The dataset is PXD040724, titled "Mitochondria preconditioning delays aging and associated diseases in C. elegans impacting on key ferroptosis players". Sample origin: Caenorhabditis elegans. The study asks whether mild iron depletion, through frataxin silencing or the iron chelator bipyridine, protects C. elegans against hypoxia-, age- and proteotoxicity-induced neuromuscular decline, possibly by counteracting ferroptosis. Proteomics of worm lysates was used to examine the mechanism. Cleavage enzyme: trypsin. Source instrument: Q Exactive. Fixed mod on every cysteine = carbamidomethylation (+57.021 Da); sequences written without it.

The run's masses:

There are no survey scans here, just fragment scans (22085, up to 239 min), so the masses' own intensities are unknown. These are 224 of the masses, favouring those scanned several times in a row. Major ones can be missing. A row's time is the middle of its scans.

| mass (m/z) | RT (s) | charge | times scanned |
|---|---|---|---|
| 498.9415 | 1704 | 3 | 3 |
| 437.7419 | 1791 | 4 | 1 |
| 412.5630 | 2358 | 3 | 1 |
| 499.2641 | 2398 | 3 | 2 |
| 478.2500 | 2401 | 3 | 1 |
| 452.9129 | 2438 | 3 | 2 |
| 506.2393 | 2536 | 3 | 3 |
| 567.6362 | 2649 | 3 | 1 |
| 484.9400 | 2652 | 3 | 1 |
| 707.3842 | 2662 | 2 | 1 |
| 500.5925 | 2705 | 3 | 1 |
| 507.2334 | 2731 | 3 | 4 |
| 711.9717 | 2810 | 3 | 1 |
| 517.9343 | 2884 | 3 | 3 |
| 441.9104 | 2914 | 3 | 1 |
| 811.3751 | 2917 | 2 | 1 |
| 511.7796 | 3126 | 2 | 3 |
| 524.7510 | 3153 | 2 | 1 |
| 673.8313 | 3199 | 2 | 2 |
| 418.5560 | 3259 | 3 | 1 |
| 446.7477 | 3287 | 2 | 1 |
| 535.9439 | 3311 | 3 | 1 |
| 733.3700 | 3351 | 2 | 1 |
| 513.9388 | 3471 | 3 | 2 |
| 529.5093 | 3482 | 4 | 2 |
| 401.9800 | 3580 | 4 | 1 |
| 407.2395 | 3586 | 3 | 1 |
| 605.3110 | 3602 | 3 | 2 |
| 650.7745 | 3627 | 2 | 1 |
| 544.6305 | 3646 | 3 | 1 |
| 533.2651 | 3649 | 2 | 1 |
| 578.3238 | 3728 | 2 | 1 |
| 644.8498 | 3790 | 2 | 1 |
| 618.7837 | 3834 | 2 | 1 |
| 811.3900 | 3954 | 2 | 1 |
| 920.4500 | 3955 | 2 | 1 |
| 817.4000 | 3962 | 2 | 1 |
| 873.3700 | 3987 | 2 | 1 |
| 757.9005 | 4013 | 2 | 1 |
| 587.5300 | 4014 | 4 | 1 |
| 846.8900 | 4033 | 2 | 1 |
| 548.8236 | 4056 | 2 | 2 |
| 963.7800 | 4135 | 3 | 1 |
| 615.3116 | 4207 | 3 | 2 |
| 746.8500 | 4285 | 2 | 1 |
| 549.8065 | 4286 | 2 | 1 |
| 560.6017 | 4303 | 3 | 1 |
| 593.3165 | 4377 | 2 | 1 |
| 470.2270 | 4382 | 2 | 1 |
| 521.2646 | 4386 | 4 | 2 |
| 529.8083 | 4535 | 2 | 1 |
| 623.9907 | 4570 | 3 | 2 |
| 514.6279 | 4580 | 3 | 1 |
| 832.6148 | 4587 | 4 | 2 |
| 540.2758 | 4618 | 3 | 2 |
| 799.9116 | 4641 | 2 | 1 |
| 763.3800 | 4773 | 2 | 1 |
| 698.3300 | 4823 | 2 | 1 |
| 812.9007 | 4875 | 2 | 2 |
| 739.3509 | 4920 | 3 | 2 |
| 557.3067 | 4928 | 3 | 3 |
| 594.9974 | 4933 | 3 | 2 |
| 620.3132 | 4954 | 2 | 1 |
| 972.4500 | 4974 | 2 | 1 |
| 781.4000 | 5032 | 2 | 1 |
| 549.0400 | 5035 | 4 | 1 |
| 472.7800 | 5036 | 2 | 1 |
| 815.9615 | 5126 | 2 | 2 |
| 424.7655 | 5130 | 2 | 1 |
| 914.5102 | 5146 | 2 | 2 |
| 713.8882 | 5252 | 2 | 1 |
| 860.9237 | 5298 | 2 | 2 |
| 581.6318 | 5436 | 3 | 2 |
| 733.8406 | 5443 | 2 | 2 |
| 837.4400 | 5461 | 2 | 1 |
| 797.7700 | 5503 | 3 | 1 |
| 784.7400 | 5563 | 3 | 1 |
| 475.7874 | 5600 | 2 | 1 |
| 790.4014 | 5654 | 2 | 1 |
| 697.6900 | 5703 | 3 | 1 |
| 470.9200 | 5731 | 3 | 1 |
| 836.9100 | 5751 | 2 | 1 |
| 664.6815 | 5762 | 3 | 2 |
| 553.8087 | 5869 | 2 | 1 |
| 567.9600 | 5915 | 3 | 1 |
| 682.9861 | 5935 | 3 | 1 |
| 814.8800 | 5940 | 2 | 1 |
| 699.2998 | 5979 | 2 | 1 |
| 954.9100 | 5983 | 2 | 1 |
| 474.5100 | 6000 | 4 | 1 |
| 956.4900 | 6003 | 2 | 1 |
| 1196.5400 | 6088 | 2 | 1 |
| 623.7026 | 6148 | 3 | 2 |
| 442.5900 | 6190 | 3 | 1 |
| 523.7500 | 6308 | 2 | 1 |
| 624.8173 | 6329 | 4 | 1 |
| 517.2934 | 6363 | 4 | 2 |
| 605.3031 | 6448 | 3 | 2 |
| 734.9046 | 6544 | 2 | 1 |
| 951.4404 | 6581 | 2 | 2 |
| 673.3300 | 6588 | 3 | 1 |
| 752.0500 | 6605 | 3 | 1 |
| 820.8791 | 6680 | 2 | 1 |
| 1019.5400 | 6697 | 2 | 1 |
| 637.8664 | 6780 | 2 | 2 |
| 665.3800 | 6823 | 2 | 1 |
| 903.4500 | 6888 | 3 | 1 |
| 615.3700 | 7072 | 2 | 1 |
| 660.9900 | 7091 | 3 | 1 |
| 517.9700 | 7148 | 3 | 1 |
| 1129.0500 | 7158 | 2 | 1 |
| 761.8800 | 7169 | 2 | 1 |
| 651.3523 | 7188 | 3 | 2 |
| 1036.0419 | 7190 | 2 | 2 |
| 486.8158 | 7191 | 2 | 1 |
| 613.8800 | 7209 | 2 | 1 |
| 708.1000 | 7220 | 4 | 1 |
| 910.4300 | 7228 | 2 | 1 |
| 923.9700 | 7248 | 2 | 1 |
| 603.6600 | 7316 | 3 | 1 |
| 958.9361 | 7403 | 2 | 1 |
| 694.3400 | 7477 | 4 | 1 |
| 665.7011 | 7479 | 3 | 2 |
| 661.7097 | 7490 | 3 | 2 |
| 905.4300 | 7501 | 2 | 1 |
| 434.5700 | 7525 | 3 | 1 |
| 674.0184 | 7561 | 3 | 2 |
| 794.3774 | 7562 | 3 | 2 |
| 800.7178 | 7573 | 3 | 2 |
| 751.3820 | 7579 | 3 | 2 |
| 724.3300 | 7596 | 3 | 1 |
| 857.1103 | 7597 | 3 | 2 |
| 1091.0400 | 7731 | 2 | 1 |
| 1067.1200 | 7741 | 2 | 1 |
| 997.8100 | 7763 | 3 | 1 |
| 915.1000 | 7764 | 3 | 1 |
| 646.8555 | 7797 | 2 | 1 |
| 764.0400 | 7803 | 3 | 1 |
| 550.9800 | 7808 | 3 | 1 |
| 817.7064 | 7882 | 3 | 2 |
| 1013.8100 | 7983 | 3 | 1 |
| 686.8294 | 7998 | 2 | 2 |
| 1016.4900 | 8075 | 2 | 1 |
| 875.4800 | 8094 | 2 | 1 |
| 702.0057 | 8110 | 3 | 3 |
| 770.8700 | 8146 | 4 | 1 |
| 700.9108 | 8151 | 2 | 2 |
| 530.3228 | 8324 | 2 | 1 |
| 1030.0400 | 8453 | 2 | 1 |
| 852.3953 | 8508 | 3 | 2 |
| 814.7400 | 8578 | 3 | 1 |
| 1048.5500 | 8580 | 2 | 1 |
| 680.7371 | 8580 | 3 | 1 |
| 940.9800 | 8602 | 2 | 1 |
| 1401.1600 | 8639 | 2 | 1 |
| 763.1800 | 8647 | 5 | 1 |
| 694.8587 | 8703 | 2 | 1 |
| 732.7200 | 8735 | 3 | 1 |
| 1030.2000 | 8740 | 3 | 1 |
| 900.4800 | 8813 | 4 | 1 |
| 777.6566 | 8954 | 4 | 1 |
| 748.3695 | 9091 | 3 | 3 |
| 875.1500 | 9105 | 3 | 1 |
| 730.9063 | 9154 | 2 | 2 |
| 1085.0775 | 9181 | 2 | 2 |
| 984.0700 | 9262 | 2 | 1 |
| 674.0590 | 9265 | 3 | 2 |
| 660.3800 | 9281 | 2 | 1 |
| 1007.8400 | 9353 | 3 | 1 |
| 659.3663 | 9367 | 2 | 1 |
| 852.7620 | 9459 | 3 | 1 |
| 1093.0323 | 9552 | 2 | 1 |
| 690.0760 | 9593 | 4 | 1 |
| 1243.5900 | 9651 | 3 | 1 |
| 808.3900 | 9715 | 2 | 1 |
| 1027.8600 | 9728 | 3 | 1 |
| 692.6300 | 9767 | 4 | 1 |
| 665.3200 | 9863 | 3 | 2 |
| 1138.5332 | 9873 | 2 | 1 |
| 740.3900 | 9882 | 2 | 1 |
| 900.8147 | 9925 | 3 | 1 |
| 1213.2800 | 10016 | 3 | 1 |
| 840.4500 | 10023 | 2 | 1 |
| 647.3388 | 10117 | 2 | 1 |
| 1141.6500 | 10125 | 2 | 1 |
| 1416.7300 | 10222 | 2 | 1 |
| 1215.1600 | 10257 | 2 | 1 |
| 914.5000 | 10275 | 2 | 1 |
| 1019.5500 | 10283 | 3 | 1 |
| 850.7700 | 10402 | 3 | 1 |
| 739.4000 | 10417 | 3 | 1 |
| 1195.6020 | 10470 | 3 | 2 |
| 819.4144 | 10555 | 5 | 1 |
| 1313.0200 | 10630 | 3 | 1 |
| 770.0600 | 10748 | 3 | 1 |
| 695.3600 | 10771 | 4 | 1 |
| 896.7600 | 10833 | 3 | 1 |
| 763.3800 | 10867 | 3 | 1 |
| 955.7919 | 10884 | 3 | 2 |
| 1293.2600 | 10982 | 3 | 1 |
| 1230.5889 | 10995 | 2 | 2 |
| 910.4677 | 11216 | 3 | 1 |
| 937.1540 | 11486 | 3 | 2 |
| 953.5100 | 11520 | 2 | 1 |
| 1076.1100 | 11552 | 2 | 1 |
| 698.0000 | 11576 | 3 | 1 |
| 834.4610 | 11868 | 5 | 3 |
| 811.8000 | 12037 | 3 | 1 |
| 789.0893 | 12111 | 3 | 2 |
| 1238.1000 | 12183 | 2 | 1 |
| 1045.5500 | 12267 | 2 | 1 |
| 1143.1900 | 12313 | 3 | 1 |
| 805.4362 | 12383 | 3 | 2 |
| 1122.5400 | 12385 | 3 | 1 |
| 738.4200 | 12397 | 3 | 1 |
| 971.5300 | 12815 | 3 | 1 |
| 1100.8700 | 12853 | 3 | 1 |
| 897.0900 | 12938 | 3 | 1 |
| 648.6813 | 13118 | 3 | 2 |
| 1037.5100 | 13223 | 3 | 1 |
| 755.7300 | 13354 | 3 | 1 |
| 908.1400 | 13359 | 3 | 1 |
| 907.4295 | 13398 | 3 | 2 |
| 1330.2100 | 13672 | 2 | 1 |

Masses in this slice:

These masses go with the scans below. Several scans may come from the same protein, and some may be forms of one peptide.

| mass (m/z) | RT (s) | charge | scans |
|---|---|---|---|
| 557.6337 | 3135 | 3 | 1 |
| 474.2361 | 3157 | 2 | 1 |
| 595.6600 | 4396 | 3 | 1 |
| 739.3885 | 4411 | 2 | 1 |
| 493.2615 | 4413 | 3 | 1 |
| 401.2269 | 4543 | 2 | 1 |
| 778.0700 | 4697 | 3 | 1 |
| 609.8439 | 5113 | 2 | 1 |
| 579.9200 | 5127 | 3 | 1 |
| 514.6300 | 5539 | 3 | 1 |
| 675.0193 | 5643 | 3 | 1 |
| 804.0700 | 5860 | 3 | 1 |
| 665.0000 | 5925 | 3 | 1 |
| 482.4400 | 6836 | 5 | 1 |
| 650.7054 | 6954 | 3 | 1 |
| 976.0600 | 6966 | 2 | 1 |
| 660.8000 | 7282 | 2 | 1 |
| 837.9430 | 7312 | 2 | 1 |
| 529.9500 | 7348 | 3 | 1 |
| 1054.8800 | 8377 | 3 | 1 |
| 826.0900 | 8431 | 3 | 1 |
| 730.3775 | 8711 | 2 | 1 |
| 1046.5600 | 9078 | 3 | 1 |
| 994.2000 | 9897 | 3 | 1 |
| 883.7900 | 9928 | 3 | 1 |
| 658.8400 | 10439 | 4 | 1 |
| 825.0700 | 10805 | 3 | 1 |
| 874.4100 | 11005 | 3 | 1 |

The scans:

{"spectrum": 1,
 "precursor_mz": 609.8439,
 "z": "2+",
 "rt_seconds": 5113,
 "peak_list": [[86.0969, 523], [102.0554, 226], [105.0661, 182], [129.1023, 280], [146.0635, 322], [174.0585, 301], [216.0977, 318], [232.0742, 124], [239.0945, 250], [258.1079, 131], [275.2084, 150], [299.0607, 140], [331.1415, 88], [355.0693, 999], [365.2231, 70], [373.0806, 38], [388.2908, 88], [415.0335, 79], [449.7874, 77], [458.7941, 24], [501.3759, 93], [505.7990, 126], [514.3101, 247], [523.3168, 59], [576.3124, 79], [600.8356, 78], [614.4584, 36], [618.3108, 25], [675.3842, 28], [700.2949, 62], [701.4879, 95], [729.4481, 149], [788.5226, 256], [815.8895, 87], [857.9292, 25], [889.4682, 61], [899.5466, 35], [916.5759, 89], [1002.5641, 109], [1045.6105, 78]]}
Fragment annotation: 86.0969 imm. L/I, 146.0635 a1, 216.0977 QS internal, 174.0585 b1, 129.1023 y1-18, 788.5226 y7, 514.3101 y9-18^2, 102.0554 imm. E, 275.2084 y2, 258.1079 EQ internal, 701.4879 y6, 501.3759 y4, 916.5759 y8, 388.2908 y3, 600.8356 parent-18^2, 1045.6105 y9, 449.7874 y8-18^2, 700.2949 b6-18, 523.3168 y9^2, 614.4584 y5, 899.5466 y8-17, 458.7941 y8^2
Best match: [Acetyl]-MEQSSLLLKK
Confidence in the match: 99%

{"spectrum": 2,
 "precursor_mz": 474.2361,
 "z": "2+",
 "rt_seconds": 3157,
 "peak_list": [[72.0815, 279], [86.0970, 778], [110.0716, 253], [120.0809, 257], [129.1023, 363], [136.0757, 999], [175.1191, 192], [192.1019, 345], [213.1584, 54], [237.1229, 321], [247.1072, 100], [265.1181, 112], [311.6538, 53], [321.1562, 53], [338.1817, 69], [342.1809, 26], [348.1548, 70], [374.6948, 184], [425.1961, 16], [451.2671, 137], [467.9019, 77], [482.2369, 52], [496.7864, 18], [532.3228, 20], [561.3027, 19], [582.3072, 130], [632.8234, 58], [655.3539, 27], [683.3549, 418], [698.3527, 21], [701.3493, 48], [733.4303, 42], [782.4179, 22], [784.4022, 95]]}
Fragment annotation: 136.0757 imm. Y, 86.0970 imm. L/I, 683.3549 y5, 237.1229 a2, 175.1191 y1, 451.2671 y3, 582.3072 y4, 265.1181 b2, 247.1072 b2-18, 784.4022 y6, 348.1548 b3-18, 338.1817 y2, 321.1562 y2-17, 342.1809 y5^2
Best match: YTTMIYR
Confidence in the match: 99%

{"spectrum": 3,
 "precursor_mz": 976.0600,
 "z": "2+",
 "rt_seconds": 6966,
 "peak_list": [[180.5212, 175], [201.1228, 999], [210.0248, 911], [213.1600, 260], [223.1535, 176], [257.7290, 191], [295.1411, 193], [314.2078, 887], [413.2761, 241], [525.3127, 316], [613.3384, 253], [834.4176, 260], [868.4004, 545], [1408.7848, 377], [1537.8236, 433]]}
Fragment annotation: 201.1228 b2, 314.2078 b3, 1537.8236 y16, 1408.7848 y15, 525.3127 y5, 213.1600 VL internal, 413.2761 b4
Best match: TVLVEGTSGNLGIALAHIGK with an M+1 precursor
Confidence in the match: 90%

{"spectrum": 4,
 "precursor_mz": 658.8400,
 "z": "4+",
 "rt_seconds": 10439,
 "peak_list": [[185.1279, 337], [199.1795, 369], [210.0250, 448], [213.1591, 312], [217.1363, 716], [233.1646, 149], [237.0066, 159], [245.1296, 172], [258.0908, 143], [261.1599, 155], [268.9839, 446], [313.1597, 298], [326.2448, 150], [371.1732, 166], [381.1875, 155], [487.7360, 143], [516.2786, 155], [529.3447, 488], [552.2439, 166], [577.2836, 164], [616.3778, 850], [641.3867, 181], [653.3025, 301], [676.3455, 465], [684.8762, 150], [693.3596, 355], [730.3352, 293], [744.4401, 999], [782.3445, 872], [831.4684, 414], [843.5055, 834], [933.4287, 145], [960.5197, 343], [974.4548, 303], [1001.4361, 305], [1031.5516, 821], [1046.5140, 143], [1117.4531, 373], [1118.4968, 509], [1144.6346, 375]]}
Fragment annotation: 744.4401 y7, 616.3778 y6, 843.5055 y8, 217.1363 a2, 529.3447 y5, 676.3455 b6, 245.1296 b2, 371.1732 PCL internal, 577.2836 b5, 933.4287 b8, 1046.5140 b9
Best match: MIFGQVPCLLSGDEEIVQSGAIIR
Confidence in the match: 90%

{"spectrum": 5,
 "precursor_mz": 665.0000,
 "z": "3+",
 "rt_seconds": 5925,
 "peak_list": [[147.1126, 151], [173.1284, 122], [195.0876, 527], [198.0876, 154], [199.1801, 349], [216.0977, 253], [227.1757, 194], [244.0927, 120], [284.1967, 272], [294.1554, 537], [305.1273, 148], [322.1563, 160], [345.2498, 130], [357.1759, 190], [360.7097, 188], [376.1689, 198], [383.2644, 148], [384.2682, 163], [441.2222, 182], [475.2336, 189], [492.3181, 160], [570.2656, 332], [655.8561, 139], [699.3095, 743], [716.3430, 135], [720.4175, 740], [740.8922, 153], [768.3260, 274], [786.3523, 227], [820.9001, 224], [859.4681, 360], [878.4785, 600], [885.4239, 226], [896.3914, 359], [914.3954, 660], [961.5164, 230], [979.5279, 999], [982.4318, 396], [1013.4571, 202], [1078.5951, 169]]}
Fragment annotation: -
Best match: unassigned

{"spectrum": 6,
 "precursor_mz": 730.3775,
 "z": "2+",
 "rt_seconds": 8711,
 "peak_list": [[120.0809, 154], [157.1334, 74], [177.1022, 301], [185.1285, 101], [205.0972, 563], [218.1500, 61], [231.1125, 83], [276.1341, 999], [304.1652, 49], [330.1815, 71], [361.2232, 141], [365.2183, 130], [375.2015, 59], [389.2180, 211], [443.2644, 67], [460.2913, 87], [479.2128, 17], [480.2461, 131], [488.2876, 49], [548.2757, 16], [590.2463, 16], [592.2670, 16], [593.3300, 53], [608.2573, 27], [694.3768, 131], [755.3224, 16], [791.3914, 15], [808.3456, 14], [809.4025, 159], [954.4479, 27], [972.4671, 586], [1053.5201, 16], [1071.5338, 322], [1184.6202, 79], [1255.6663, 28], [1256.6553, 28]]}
Fragment annotation: 276.1341 b3, 972.4671 y8, 205.0972 b2, 1071.5338 y9, 177.1022 a2, 389.2180 b4, 809.4025 y7, 120.0809 imm. F, 361.2232 a4, 480.2461 y4, 694.3768 y6, 365.2183 y3, 185.1285 AL internal, 460.2913 a5, 1184.6202 y10, 157.1334 AL-28 internal, 218.1500 y2, 593.3300 y5, 488.2876 b5, 1255.6663 y11, 954.4479 y8-18, 479.2128 VYDT internal, 1053.5201 y9-18, 791.3914 y7-18
Best match: GFALVYDTIDFAK
Confidence in the match: 99%

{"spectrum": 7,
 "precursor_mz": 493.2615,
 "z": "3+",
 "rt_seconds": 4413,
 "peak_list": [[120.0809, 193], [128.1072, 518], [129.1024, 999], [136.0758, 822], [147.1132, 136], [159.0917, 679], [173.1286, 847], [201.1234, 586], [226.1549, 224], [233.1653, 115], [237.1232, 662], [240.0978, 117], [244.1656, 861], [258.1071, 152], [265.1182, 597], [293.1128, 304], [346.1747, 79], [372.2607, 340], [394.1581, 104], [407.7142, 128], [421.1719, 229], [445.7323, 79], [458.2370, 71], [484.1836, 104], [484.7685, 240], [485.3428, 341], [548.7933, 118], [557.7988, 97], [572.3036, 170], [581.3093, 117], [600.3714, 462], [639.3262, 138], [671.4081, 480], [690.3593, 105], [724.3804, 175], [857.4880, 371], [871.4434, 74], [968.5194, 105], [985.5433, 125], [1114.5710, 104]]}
Fragment annotation: 129.1024 y1-18, 244.1656 y2, 173.1286 a2, 136.0758 imm. Y, 159.0917 imm. W, 237.1232 TY-28 internal, 265.1182 TY internal, 201.1234 b2, 671.4081 y6, 600.3714 y5, 857.4880 y7, 485.3428 y4, 372.2607 y3, 293.1128 YE internal, 484.7685 y8-17^2, 421.1719 YEQ internal, 226.1549 y2-18, 258.1071 EQ internal, 639.3262 y10^2, 147.1132 y1, 985.5433 y8, 548.7933 y9-18^2, 240.0978 EQ-18 internal, 968.5194 y8-17, 394.1581 TYE internal, 557.7988 y9^2, 346.1747 b3-18
Best match: VTYEQWADIKPK
Confidence in the match: 99%

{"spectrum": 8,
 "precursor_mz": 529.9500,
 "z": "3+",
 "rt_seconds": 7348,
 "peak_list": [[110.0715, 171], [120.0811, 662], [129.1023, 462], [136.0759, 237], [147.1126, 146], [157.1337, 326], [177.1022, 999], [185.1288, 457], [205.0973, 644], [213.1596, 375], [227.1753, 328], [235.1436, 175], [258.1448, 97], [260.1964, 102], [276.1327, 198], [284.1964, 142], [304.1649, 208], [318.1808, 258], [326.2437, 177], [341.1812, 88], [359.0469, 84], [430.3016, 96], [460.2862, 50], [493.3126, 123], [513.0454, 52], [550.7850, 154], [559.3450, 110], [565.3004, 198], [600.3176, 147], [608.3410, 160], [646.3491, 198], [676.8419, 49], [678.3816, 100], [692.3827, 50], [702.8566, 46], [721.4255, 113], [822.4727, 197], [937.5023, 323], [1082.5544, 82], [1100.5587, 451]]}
Against scan 6, the neutral mass is about 128.09 Da heavier. The peaks in common include scan 6's b2 and b3. Shifted by that mass: scan 6's y3 to 493.3126 (y4 here), y4 to 608.3410 (y5 here), y5 to 721.4255 (y6 here), y6 to 822.4727 (y7 here), y7 to 937.5023 (y8 here).
Fragment annotation: 177.1022 a2, 120.0811 imm. F, 205.0973 b2, 129.1023 y1-18, 185.1288 AL internal, 1100.5587 y9, 213.1596 LV internal, 157.1337 AL-28 internal, 937.5023 y8, 136.0759 imm. Y, 276.1327 b3, 822.4727 y7, 608.3410 y5, 550.7850 y9^2, 600.3176 y10^2, 147.1126 y1, 284.1964 ALV internal, 493.3126 y4, 721.4255 y6, 1082.5544 y9-18, 692.3827 y12^2
Best match: GFALVYDTIDFAKK
Confidence in the match: 99%

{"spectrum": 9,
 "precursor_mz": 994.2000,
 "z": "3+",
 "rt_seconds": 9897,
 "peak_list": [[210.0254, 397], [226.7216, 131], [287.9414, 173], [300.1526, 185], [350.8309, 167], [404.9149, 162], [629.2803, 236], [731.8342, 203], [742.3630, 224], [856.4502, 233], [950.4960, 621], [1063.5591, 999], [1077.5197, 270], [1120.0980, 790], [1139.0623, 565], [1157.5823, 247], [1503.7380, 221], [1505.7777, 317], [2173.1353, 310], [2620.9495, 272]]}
Fragment annotation: 1063.5591 y22^2, 1120.0980 y23^2, 629.2803 b6, 742.3630 b7, 300.1526 b3
Best match: LADEEAILGGISSGANVVAAVELASRPENK
Confidence in the match: 60%

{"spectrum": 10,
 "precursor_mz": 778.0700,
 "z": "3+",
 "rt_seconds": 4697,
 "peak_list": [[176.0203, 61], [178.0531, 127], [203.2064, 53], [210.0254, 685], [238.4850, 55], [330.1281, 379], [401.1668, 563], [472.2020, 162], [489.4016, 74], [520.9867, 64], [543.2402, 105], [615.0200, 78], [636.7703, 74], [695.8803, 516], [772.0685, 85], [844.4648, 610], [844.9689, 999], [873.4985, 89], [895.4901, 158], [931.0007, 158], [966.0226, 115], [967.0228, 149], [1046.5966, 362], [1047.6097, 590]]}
Fragment annotation: -
Best match: unidentified

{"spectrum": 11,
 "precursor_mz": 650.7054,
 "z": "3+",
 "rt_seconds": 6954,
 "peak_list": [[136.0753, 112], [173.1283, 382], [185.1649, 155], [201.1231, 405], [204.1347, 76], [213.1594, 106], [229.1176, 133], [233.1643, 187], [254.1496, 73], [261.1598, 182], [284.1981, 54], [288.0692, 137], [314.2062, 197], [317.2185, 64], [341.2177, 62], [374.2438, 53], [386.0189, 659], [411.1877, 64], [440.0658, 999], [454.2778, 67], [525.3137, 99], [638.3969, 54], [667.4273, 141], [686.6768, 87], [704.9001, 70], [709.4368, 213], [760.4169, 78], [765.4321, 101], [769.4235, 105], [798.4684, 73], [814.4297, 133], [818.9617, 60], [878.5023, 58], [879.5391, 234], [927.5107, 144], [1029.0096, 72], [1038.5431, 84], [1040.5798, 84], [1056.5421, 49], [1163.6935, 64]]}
Fragment annotation: 201.1231 b2, 173.1283 a2, 879.5391 y9, 709.4368 y7, 314.2062 b3, 769.4235 y16^2, 525.3137 y5, 760.4169 y16-18^2, 204.1347 y2, 704.9001 y15^2, 454.2778 y4, 317.2185 y3, 1163.6935 y12, 818.9617 y17^2, 284.1981 LGI internal, 638.3969 y6
Best match: TVLVEGTSGNLGIALAHIGK
Confidence in the match: 99%

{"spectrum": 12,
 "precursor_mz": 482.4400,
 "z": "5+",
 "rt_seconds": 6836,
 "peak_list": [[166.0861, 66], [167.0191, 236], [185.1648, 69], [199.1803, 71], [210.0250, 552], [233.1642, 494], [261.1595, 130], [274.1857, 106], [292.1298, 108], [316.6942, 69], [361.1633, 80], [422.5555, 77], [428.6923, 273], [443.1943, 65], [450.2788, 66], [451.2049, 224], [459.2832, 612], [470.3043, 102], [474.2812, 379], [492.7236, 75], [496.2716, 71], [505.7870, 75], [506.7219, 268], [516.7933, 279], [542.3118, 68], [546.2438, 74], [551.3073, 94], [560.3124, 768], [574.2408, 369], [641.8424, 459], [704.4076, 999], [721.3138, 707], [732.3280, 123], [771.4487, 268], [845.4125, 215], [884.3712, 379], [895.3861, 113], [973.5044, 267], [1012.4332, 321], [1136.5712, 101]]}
Fragment annotation: -
Best match: no confident match

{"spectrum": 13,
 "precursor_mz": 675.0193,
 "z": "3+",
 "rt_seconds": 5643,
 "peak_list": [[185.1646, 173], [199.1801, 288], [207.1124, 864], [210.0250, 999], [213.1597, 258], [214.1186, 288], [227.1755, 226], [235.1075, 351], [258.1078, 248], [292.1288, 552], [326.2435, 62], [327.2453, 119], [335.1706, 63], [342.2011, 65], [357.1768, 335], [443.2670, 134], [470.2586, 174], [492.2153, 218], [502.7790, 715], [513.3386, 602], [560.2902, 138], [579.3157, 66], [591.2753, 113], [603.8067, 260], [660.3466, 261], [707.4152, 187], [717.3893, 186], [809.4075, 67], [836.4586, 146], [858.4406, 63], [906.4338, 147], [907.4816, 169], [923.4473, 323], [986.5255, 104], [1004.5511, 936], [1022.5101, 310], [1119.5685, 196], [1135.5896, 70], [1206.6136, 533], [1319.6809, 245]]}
Fragment annotation: 1004.5511 y10, 207.1124 a2, 502.7790 y10^2, 513.3386 y5, 292.1288 b3, 1206.6136 y12, 235.1075 b2, 357.1768 GAEV internal, 199.1801 IL-28 internal, 660.3466 y13^2, 603.8067 y12^2, 213.1597 VI internal, 258.1078 GAE internal, 1319.6809 y13, 227.1755 IL internal, 492.2153 b5, 1119.5685 y11, 707.4152 y7, 185.1646 VI-28 internal, 907.4816 y9, 836.4586 y8, 560.2902 y11^2, 591.2753 b6, 986.5255 y10-18, 342.2011 EVI internal, 326.2435 VIL internal
Best match: AYGAEVILSDPAEGHPGVIK
Confidence in the match: 60%
Could also be: AYGAEVILSDPAEGHPGIVK, 35%

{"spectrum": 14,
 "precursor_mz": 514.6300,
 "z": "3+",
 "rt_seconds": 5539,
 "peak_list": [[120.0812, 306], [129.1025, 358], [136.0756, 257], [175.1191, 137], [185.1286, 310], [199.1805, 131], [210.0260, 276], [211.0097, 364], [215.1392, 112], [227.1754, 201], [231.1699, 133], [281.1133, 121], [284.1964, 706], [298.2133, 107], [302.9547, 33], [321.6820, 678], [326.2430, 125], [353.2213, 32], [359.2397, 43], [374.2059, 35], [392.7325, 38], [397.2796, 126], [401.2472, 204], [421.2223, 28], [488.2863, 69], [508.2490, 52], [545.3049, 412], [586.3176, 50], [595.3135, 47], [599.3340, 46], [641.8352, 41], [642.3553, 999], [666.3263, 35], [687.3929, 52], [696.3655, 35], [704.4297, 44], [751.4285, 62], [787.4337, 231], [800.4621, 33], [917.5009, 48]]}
Fragment annotation: 642.3553 y6, 321.6820 y6^2, 545.3049 y5, 185.1286 LA internal, 136.0756 imm. Y, 787.4337 b7, 175.1191 y1, 488.2863 y4, 687.3929 y12^2, 359.2397 y3, 374.2059 PYI internal
Best match: APYIKDVLPGELAR
Confidence in the match: 99%

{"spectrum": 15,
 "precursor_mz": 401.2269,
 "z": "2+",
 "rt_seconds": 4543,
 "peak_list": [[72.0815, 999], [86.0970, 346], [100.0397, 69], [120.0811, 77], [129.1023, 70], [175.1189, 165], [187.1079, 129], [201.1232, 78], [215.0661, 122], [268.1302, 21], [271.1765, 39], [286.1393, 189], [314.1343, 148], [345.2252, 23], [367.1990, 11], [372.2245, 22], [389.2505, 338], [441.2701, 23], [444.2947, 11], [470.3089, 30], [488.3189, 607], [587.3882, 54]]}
Fragment annotation: 72.0815 imm. V, 488.3189 y4, 86.0970 imm. L/I, 389.2505 y3, 286.1393 a3, 175.1189 y1, 314.1343 b3, 215.0661 b2, 201.1232 VT internal, 100.0397 b1, 587.3882 y5, 271.1765 y2-17, 470.3089 y4-18, 372.2245 y3-17
Best match: [Acetyl]-GDVVTIR
Confidence in the match: 99%

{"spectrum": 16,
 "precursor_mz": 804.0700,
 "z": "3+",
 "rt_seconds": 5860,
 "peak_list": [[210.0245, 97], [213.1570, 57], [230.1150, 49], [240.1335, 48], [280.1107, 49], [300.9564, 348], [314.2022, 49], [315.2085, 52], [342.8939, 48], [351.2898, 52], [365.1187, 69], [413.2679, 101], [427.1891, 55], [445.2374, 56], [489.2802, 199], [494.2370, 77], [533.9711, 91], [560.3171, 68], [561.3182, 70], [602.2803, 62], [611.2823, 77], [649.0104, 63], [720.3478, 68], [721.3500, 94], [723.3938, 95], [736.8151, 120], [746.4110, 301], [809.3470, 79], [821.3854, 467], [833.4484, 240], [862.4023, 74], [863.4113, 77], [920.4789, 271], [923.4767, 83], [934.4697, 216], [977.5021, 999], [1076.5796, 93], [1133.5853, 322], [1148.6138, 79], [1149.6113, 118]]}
Fragment annotation: 977.5021 y11, 1133.5853 y13, 746.4110 y8, 920.4789 y10, 833.4484 y9, 489.2802 y5, 1076.5796 y12, 230.1150 b2
Best match: QTEGKVDIVCFGVGSSGTVTGVGR
Confidence in the match: 90%

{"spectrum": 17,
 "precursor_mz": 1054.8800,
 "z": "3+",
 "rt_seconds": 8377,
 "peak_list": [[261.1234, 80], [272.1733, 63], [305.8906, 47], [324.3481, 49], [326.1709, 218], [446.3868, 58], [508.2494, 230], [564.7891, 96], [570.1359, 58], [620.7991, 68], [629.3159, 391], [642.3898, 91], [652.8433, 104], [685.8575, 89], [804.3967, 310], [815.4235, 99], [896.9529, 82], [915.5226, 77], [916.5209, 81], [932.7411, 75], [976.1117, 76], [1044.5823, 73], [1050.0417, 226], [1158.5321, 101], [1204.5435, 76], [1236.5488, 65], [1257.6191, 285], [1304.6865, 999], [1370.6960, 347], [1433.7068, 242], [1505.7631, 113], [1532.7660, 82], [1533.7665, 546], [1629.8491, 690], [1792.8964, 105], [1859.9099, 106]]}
Fragment annotation: 1304.6865 y12, 1629.8491 y15, 1533.7665 b12, 629.3159 b10^2, 1370.6960 b11, 804.3967 b6, 1257.6191 b10, 1433.7068 y13, 508.2494 b8^2, 326.1709 PVE internal, 1505.7631 a12, 1792.8964 y16, 652.8433 y12^2, 815.4235 y15^2, 564.7891 b9^2, 642.3898 y6, 685.8575 b11^2, 1532.7660 y14, 896.9529 y16^2, 916.5209 y9 iso1, 261.1234 YP internal, 915.5226 y9, 1044.5823 y10, 620.7991 b10-17^2, 272.1733 y2
Best match: YLREQNPNIEIYPVEPYESSVLSGLPR
Confidence in the match: 99%

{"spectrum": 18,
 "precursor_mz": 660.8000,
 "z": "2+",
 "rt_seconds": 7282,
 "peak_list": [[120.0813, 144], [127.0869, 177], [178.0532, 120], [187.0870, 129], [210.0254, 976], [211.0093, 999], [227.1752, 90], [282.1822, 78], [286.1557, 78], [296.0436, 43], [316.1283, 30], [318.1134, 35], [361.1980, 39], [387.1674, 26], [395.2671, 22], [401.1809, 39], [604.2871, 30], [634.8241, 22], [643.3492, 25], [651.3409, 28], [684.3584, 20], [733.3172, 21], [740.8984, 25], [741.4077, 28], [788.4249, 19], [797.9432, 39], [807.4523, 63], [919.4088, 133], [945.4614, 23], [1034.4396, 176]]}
Fragment annotation: 1034.4396 y7, 919.4088 y6, 286.1557 b2, 401.1809 b3, 361.1980 y2, 604.2871 y4, 733.3172 y5
Best match: VWDWENEWR with an M+1 precursor
Confidence in the match: 90%

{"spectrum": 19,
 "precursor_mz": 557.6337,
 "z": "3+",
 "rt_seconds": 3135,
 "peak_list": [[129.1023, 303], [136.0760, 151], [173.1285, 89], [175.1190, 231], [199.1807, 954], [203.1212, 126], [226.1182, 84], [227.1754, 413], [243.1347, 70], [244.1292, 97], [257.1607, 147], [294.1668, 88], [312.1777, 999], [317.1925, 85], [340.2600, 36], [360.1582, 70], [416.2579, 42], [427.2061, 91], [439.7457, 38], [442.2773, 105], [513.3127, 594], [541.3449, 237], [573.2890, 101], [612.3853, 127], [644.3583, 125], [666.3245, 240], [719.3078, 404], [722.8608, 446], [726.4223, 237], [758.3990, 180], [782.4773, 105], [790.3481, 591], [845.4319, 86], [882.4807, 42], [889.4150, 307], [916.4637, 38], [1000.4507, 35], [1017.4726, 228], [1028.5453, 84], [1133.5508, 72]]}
Fragment annotation: 312.1777 y2, 199.1807 a2, 790.3481 y6, 722.8608 y12^2, 227.1754 b2, 719.3078 y5, 889.4150 y7, 666.3245 y11^2, 175.1190 y1, 1017.4726 y8, 136.0760 imm. Y, 257.1607 KQ internal, 782.4773 b7, 573.2890 y9^2, 244.1292 DK internal, 427.2061 y3, 294.1668 y2-18, 360.1582 y5^2, 340.2600 b3, 1000.4507 y8-17
Best match: LLLADKQVAYEDHR
Confidence in the match: 99%

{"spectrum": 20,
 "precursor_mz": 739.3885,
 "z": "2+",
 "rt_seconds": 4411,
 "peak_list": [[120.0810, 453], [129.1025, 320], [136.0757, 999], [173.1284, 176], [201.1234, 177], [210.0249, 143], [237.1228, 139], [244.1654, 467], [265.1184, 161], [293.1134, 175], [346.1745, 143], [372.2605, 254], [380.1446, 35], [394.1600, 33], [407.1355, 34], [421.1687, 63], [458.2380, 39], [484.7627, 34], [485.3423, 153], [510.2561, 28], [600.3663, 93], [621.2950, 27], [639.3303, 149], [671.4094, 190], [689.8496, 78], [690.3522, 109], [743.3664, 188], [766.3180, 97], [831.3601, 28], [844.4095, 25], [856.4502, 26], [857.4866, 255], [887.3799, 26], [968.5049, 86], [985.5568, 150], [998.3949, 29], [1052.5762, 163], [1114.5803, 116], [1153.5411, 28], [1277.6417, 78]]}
The same neutral mass as scan 7, in a different charge state and at about the same time. Recurring here: that scan's y2, y3, y4, y5, y6, y7, y8 and y10^2.
Fragment annotation: 136.0757 imm. Y, 244.1654 y2, 129.1025 y1-18, 857.4866 y7, 372.2605 y3, 671.4094 y6, 201.1234 b2, 173.1284 a2, 293.1134 YE internal, 265.1184 TY internal, 485.3423 y4, 985.5568 y8, 639.3303 y10^2, 346.1745 b3-18, 237.1228 TY-28 internal, 1114.5803 y9, 690.3522 y11^2 iso1, 600.3663 y5, 968.5049 y8-17, 689.8496 y11^2, 1277.6417 y10, 421.1687 YEQ internal, 484.7627 y8-17^2, 394.1600 TYE internal, 621.2950 b5
Best match: VTYEQWADIKPK
Confidence in the match: 99%

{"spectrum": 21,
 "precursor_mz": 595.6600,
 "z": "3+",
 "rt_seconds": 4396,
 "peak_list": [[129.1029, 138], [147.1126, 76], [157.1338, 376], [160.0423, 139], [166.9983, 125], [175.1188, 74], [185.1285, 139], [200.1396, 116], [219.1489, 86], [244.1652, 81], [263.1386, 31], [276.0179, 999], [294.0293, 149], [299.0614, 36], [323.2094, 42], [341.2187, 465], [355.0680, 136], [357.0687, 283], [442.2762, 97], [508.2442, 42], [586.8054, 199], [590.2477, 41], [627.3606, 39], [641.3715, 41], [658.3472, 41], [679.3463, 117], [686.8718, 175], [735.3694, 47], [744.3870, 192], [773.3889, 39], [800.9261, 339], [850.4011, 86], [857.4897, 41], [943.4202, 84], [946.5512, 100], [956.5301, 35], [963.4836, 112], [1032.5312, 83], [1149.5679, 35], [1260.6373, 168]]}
Fragment annotation: 341.2187 y3, 157.1338 a2, 800.9261 y13^2, 744.3870 y12^2, 686.8718 y11^2, 185.1285 b2, 129.1029 y1-18, 244.1652 y2, 147.1126 y1, 323.2094 y3-18, 857.4897 y7
Best match: AILDFPRDYPQKPPK
Confidence in the match: 99%

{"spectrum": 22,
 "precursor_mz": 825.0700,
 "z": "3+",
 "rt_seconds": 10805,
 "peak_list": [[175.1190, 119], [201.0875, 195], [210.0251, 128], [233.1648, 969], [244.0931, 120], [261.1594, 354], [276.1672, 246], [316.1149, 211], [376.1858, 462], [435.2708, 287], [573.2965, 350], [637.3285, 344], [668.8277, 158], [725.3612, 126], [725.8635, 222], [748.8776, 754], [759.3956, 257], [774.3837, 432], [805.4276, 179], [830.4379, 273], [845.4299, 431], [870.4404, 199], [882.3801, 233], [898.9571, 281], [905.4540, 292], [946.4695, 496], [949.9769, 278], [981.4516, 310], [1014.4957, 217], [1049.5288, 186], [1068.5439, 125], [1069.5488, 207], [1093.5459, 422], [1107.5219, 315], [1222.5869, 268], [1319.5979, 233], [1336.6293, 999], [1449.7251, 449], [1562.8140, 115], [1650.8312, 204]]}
Fragment annotation: 1336.6293 y11, 233.1648 a2, 946.4695 y8, 376.1858 b3, 1449.7251 y12, 774.3837 y6, 845.4299 y7, 1093.5459 y9, 261.1594 b2, 637.3285 y5, 435.2708 y3, 898.9571 y15^2, 1222.5869 y10, 1319.5979 y11-17, 725.8635 y12^2 iso1, 316.1149 DAE internal, 201.0875 AE internal, 1049.5288 y18^2, 668.8277 y11^2, 725.3612 y12^2, 244.0931 NE internal, 175.1190 y1, 1562.8140 y13
Best match: IFDAETFSLINEFTAHSDFIR
Confidence in the match: 99%

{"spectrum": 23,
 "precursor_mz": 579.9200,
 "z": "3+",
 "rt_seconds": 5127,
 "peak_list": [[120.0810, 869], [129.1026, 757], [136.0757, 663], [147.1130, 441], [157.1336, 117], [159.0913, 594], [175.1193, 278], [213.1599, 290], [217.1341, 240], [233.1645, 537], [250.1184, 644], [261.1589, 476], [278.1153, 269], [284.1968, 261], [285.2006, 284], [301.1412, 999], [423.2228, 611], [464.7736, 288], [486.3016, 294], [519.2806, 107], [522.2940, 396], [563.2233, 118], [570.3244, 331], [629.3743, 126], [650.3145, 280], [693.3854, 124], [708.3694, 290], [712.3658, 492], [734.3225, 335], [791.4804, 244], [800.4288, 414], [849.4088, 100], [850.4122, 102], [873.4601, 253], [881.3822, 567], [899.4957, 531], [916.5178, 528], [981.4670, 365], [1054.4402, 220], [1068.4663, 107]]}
Fragment annotation: 120.0810 imm. F, 129.1026 y1-18, 423.2228 y3, 159.0913 imm. W, 147.1130 y1, 522.2940 y4, 981.4670 y8, 708.3694 y5
Best match: SCGDHSIGDTWVFEK
Confidence in the match: 90%

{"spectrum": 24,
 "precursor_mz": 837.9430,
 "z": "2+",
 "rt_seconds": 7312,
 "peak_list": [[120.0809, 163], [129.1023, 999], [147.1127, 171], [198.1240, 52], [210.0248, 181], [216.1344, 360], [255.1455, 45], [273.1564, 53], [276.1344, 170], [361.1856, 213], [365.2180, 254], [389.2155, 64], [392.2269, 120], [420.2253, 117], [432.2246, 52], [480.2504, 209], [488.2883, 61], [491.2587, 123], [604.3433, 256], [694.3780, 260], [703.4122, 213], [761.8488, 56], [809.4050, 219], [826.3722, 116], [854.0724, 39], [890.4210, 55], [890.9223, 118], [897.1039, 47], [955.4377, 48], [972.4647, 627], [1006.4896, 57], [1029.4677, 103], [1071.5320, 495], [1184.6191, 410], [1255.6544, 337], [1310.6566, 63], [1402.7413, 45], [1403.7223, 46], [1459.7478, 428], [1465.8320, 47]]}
Against scan 6, this peptide measures about 215.13 Da heavier. Recurring here: that scan's y3, y4, y6, y7, y8, y9, y10 and y11. Moved by the same mass: scan 6's b2 to 420.2253 (b4 here), b3 to 491.2587 (b5 here), b4 to 604.3433 (b6 here), b5 to 703.4122 (b7 here).
Fragment annotation: 129.1023 y1-18, 972.4647 y8, 1071.5320 y9, 1459.7478 y13, 1184.6191 y10, 216.1344 b2, 1255.6544 y11, 694.3780 y6, 604.3433 b6, 365.2180 y3, 809.4050 y7, 703.4122 b7, 480.2504 y4, 147.1127 y1, 276.1344 GFA internal, 120.0809 imm. F, 491.2587 b5, 392.2269 a4, 420.2253 b4, 389.2155 GFAL internal, 1310.6566 b12, 273.1564 b3, 198.1240 b2-18, 955.4377 y8-17, 255.1455 b3-18, 1402.7413 y12
Best match: SKGFALVYDTIDFAK
Confidence in the match: 99%

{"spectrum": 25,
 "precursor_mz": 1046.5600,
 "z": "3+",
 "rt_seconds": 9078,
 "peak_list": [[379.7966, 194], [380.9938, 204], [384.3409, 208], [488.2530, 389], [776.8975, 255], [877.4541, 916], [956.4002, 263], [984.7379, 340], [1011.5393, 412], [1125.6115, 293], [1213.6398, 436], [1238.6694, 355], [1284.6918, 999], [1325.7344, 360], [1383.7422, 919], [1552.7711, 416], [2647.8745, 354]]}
Fragment annotation: 1284.6918 y12, 1383.7422 y13, 877.4541 b18^2, 1213.6398 y11, 1011.5393 b9, 1325.7344 b27^2, 1238.6694 b12, 1125.6115 b11
Best match: RLADEEAILGGISSGANVVAAVELASRPENK with an M+1 precursor
Confidence in the match: 60%

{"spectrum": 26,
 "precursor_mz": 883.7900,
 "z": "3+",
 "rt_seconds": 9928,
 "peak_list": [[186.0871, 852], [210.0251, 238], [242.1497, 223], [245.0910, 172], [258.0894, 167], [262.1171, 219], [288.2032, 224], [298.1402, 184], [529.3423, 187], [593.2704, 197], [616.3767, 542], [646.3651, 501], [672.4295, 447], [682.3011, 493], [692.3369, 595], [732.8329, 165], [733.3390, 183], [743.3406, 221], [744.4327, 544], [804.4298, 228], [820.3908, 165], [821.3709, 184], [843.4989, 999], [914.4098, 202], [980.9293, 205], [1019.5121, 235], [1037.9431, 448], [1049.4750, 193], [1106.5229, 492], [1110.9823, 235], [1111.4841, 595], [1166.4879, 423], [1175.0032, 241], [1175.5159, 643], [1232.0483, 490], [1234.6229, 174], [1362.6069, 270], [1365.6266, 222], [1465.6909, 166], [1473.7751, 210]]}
Fragment annotation: 843.4989 y8, 692.3369 b6, 744.4327 y7, 616.3767 y6, 1019.5121 y19-18^2, 288.2032 y2, 242.1497 GAI internal, 1473.7751 y14, 593.2704 b5, 529.3423 y5
Best match: M[Oxidation]IFGQVPCLLSGDEEIVQSGAIIR with an M+1 precursor
Confidence in the match: 90%

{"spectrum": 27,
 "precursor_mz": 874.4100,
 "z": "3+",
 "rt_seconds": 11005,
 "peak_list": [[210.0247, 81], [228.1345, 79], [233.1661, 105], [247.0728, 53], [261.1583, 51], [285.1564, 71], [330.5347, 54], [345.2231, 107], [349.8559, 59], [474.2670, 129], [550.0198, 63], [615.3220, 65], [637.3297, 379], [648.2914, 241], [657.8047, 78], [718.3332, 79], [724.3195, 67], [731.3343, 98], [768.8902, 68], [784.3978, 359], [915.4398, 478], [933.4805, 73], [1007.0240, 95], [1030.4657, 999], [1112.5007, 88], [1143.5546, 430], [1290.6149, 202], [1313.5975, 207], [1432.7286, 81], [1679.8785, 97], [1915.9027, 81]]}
Fragment annotation: 1030.4657 y8, 915.4398 y7, 1143.5546 y9, 637.3297 y5, 784.3978 y6, 1313.5975 b13-18, 1290.6149 y10, 474.2670 y4, 345.2231 y3, 233.1661 FI-28 internal, 1112.5007 y19^2, 228.1345 b2, 285.1564 b3, 247.0728 DM internal, 261.1583 FI internal
Best match: LNGLNGSNETETTFIDMFYEGLR
Confidence in the match: 99%

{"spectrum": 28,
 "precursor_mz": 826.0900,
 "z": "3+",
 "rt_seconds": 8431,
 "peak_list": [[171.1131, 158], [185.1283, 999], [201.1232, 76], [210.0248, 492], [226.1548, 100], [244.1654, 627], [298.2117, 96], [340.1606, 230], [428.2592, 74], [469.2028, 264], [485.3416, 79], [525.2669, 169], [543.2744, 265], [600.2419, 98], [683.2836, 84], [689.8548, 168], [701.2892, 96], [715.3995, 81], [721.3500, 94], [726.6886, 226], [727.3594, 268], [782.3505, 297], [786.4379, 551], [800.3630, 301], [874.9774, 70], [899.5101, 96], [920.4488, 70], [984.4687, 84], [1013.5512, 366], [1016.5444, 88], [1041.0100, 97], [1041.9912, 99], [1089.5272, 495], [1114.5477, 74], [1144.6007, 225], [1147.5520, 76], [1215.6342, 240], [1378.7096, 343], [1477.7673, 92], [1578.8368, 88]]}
Fragment annotation: 185.1283 b2, 244.1654 y2, 786.4379 y7, 1089.5272 y19^2, 1013.5512 y9, 1378.7096 y12, 469.2028 PNQE internal, 1215.6342 y11, 340.1606 PNQ internal, 726.6886 y19^3, 1144.6007 y10, 689.8548 y12^2, 226.1548 y2-18, 600.2419 PNQEM internal, 1041.0100 y18^2, 899.5101 y8, 701.2892 PNQEMT internal, 298.2117 b3, 1477.7673 y13, 1578.8368 y14, 715.3995 y6, 485.3416 y4, 201.1232 TV internal
Best match: ALLPNQEMTVYAMNIADDKLPK with an M+1 precursor
Confidence in the match: 90%

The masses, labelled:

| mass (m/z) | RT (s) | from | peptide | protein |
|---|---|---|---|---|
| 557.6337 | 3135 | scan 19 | LLLADKQVAYEDHR | gst-1 |
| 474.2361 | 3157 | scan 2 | YTTMIYR | gst-1 |
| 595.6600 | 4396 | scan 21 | AILDFPRDYPQKPPK | ubc-7 |
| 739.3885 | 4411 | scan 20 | VTYEQWADIKPK | gst-1 |
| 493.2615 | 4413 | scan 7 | VTYEQWADIKPK | gst-1 |
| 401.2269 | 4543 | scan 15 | [Acetyl]-GDVVTIR | rps-24 |
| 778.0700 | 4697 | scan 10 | unknown | - |
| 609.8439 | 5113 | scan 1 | [Acetyl]-MEQSSLLLKK | ubc-7 |
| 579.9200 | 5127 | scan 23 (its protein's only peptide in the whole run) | SCGDHSIGDTWVFEK | Abnormal cell migration protein 18-like fibronectin type I domain-containing protein (P92020) (rests on one peptide) |
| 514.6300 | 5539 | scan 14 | APYIKDVLPGELAR | gst-1 |
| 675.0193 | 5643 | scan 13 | AYGAEVILSDPAEGHPGVIK (uncertain) | cysl-3, if the peptide is right |
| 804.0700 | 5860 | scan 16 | QTEGKVDIVCFGVGSSGTVTGVGR | cysl-3 |
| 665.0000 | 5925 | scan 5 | unknown | - |
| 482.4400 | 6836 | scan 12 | unknown | - |
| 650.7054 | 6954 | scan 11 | TVLVEGTSGNLGIALAHIGK | cysl-3 |
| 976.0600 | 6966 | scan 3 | TVLVEGTSGNLGIALAHIGK with an M+1 precursor | cysl-3 |
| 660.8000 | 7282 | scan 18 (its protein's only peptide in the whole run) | VWDWENEWR with an M+1 precursor | Beta'-coat protein (A0A1D3PDA8) (rests on one peptide) |
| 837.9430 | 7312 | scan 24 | SKGFALVYDTIDFAK | rps-24 |
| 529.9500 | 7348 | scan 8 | GFALVYDTIDFAKK | rps-24 |
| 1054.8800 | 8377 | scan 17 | YLREQNPNIEIYPVEPYESSVLSGLPR | cysl-3 |
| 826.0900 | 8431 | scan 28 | ALLPNQEMTVYAMNIADDKLPK with an M+1 precursor | - |
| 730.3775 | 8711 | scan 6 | GFALVYDTIDFAK | rps-24 |
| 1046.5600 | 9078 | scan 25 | RLADEEAILGGISSGANVVAAVELASRPENK with an M+1 precursor (uncertain) | cysl-3, if the peptide is right |
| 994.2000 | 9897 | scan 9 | LADEEAILGGISSGANVVAAVELASRPENK (uncertain) | cysl-3, if the peptide is right |
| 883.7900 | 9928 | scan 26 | M[Oxidation]IFGQVPCLLSGDEEIVQSGAIIR with an M+1 precursor | gst-1 |
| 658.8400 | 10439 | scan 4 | MIFGQVPCLLSGDEEIVQSGAIIR | gst-1 |
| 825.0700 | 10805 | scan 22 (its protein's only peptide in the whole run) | IFDAETFSLINEFTAHSDFIR | Beta'-coat protein (A0A1D3PDA8) (rests on one peptide) |
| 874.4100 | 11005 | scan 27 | LNGLNGSNETETTFIDMFYEGLR | gst-1 |

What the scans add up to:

- Scans 1 and 21: 2 peptides of Probable ubiquitin-conjugating enzyme E2 7 (ubc-7, P34477). These scans cover residues 1-10 and 55-69 of its 164 residues.
- Scans 2, 4, 7, 14, 19, 20, 26 and 27: 6 peptides of Glutathione S-transferase P (gst-1, P10299). These scans cover residues 19-68, 73-95, 101-107 and 114-127 of its 208 residues.
- Scans 3, 11, 16 and 17: 3 peptides of Cysteine synthase 3 (cysl-3, O01592). These scans cover residues 69-88 and 169-219 of its 337 residues. Scans 9, 13 and 25 may belong here too.
- Scans 6, 8, 15 and 24: 4 peptides of Small ribosomal subunit protein eS24 (rps-24, Q1XFY9). These scans cover residues 2-8 and 69-84 of its 131 residues.
- Scans 18 and 22: 2 peptides of Beta'-coat protein (CELE_Y41C4A.32, A0A1D3PDA8). These scans cover residues 80-100 and 122-130 of its 291 residues.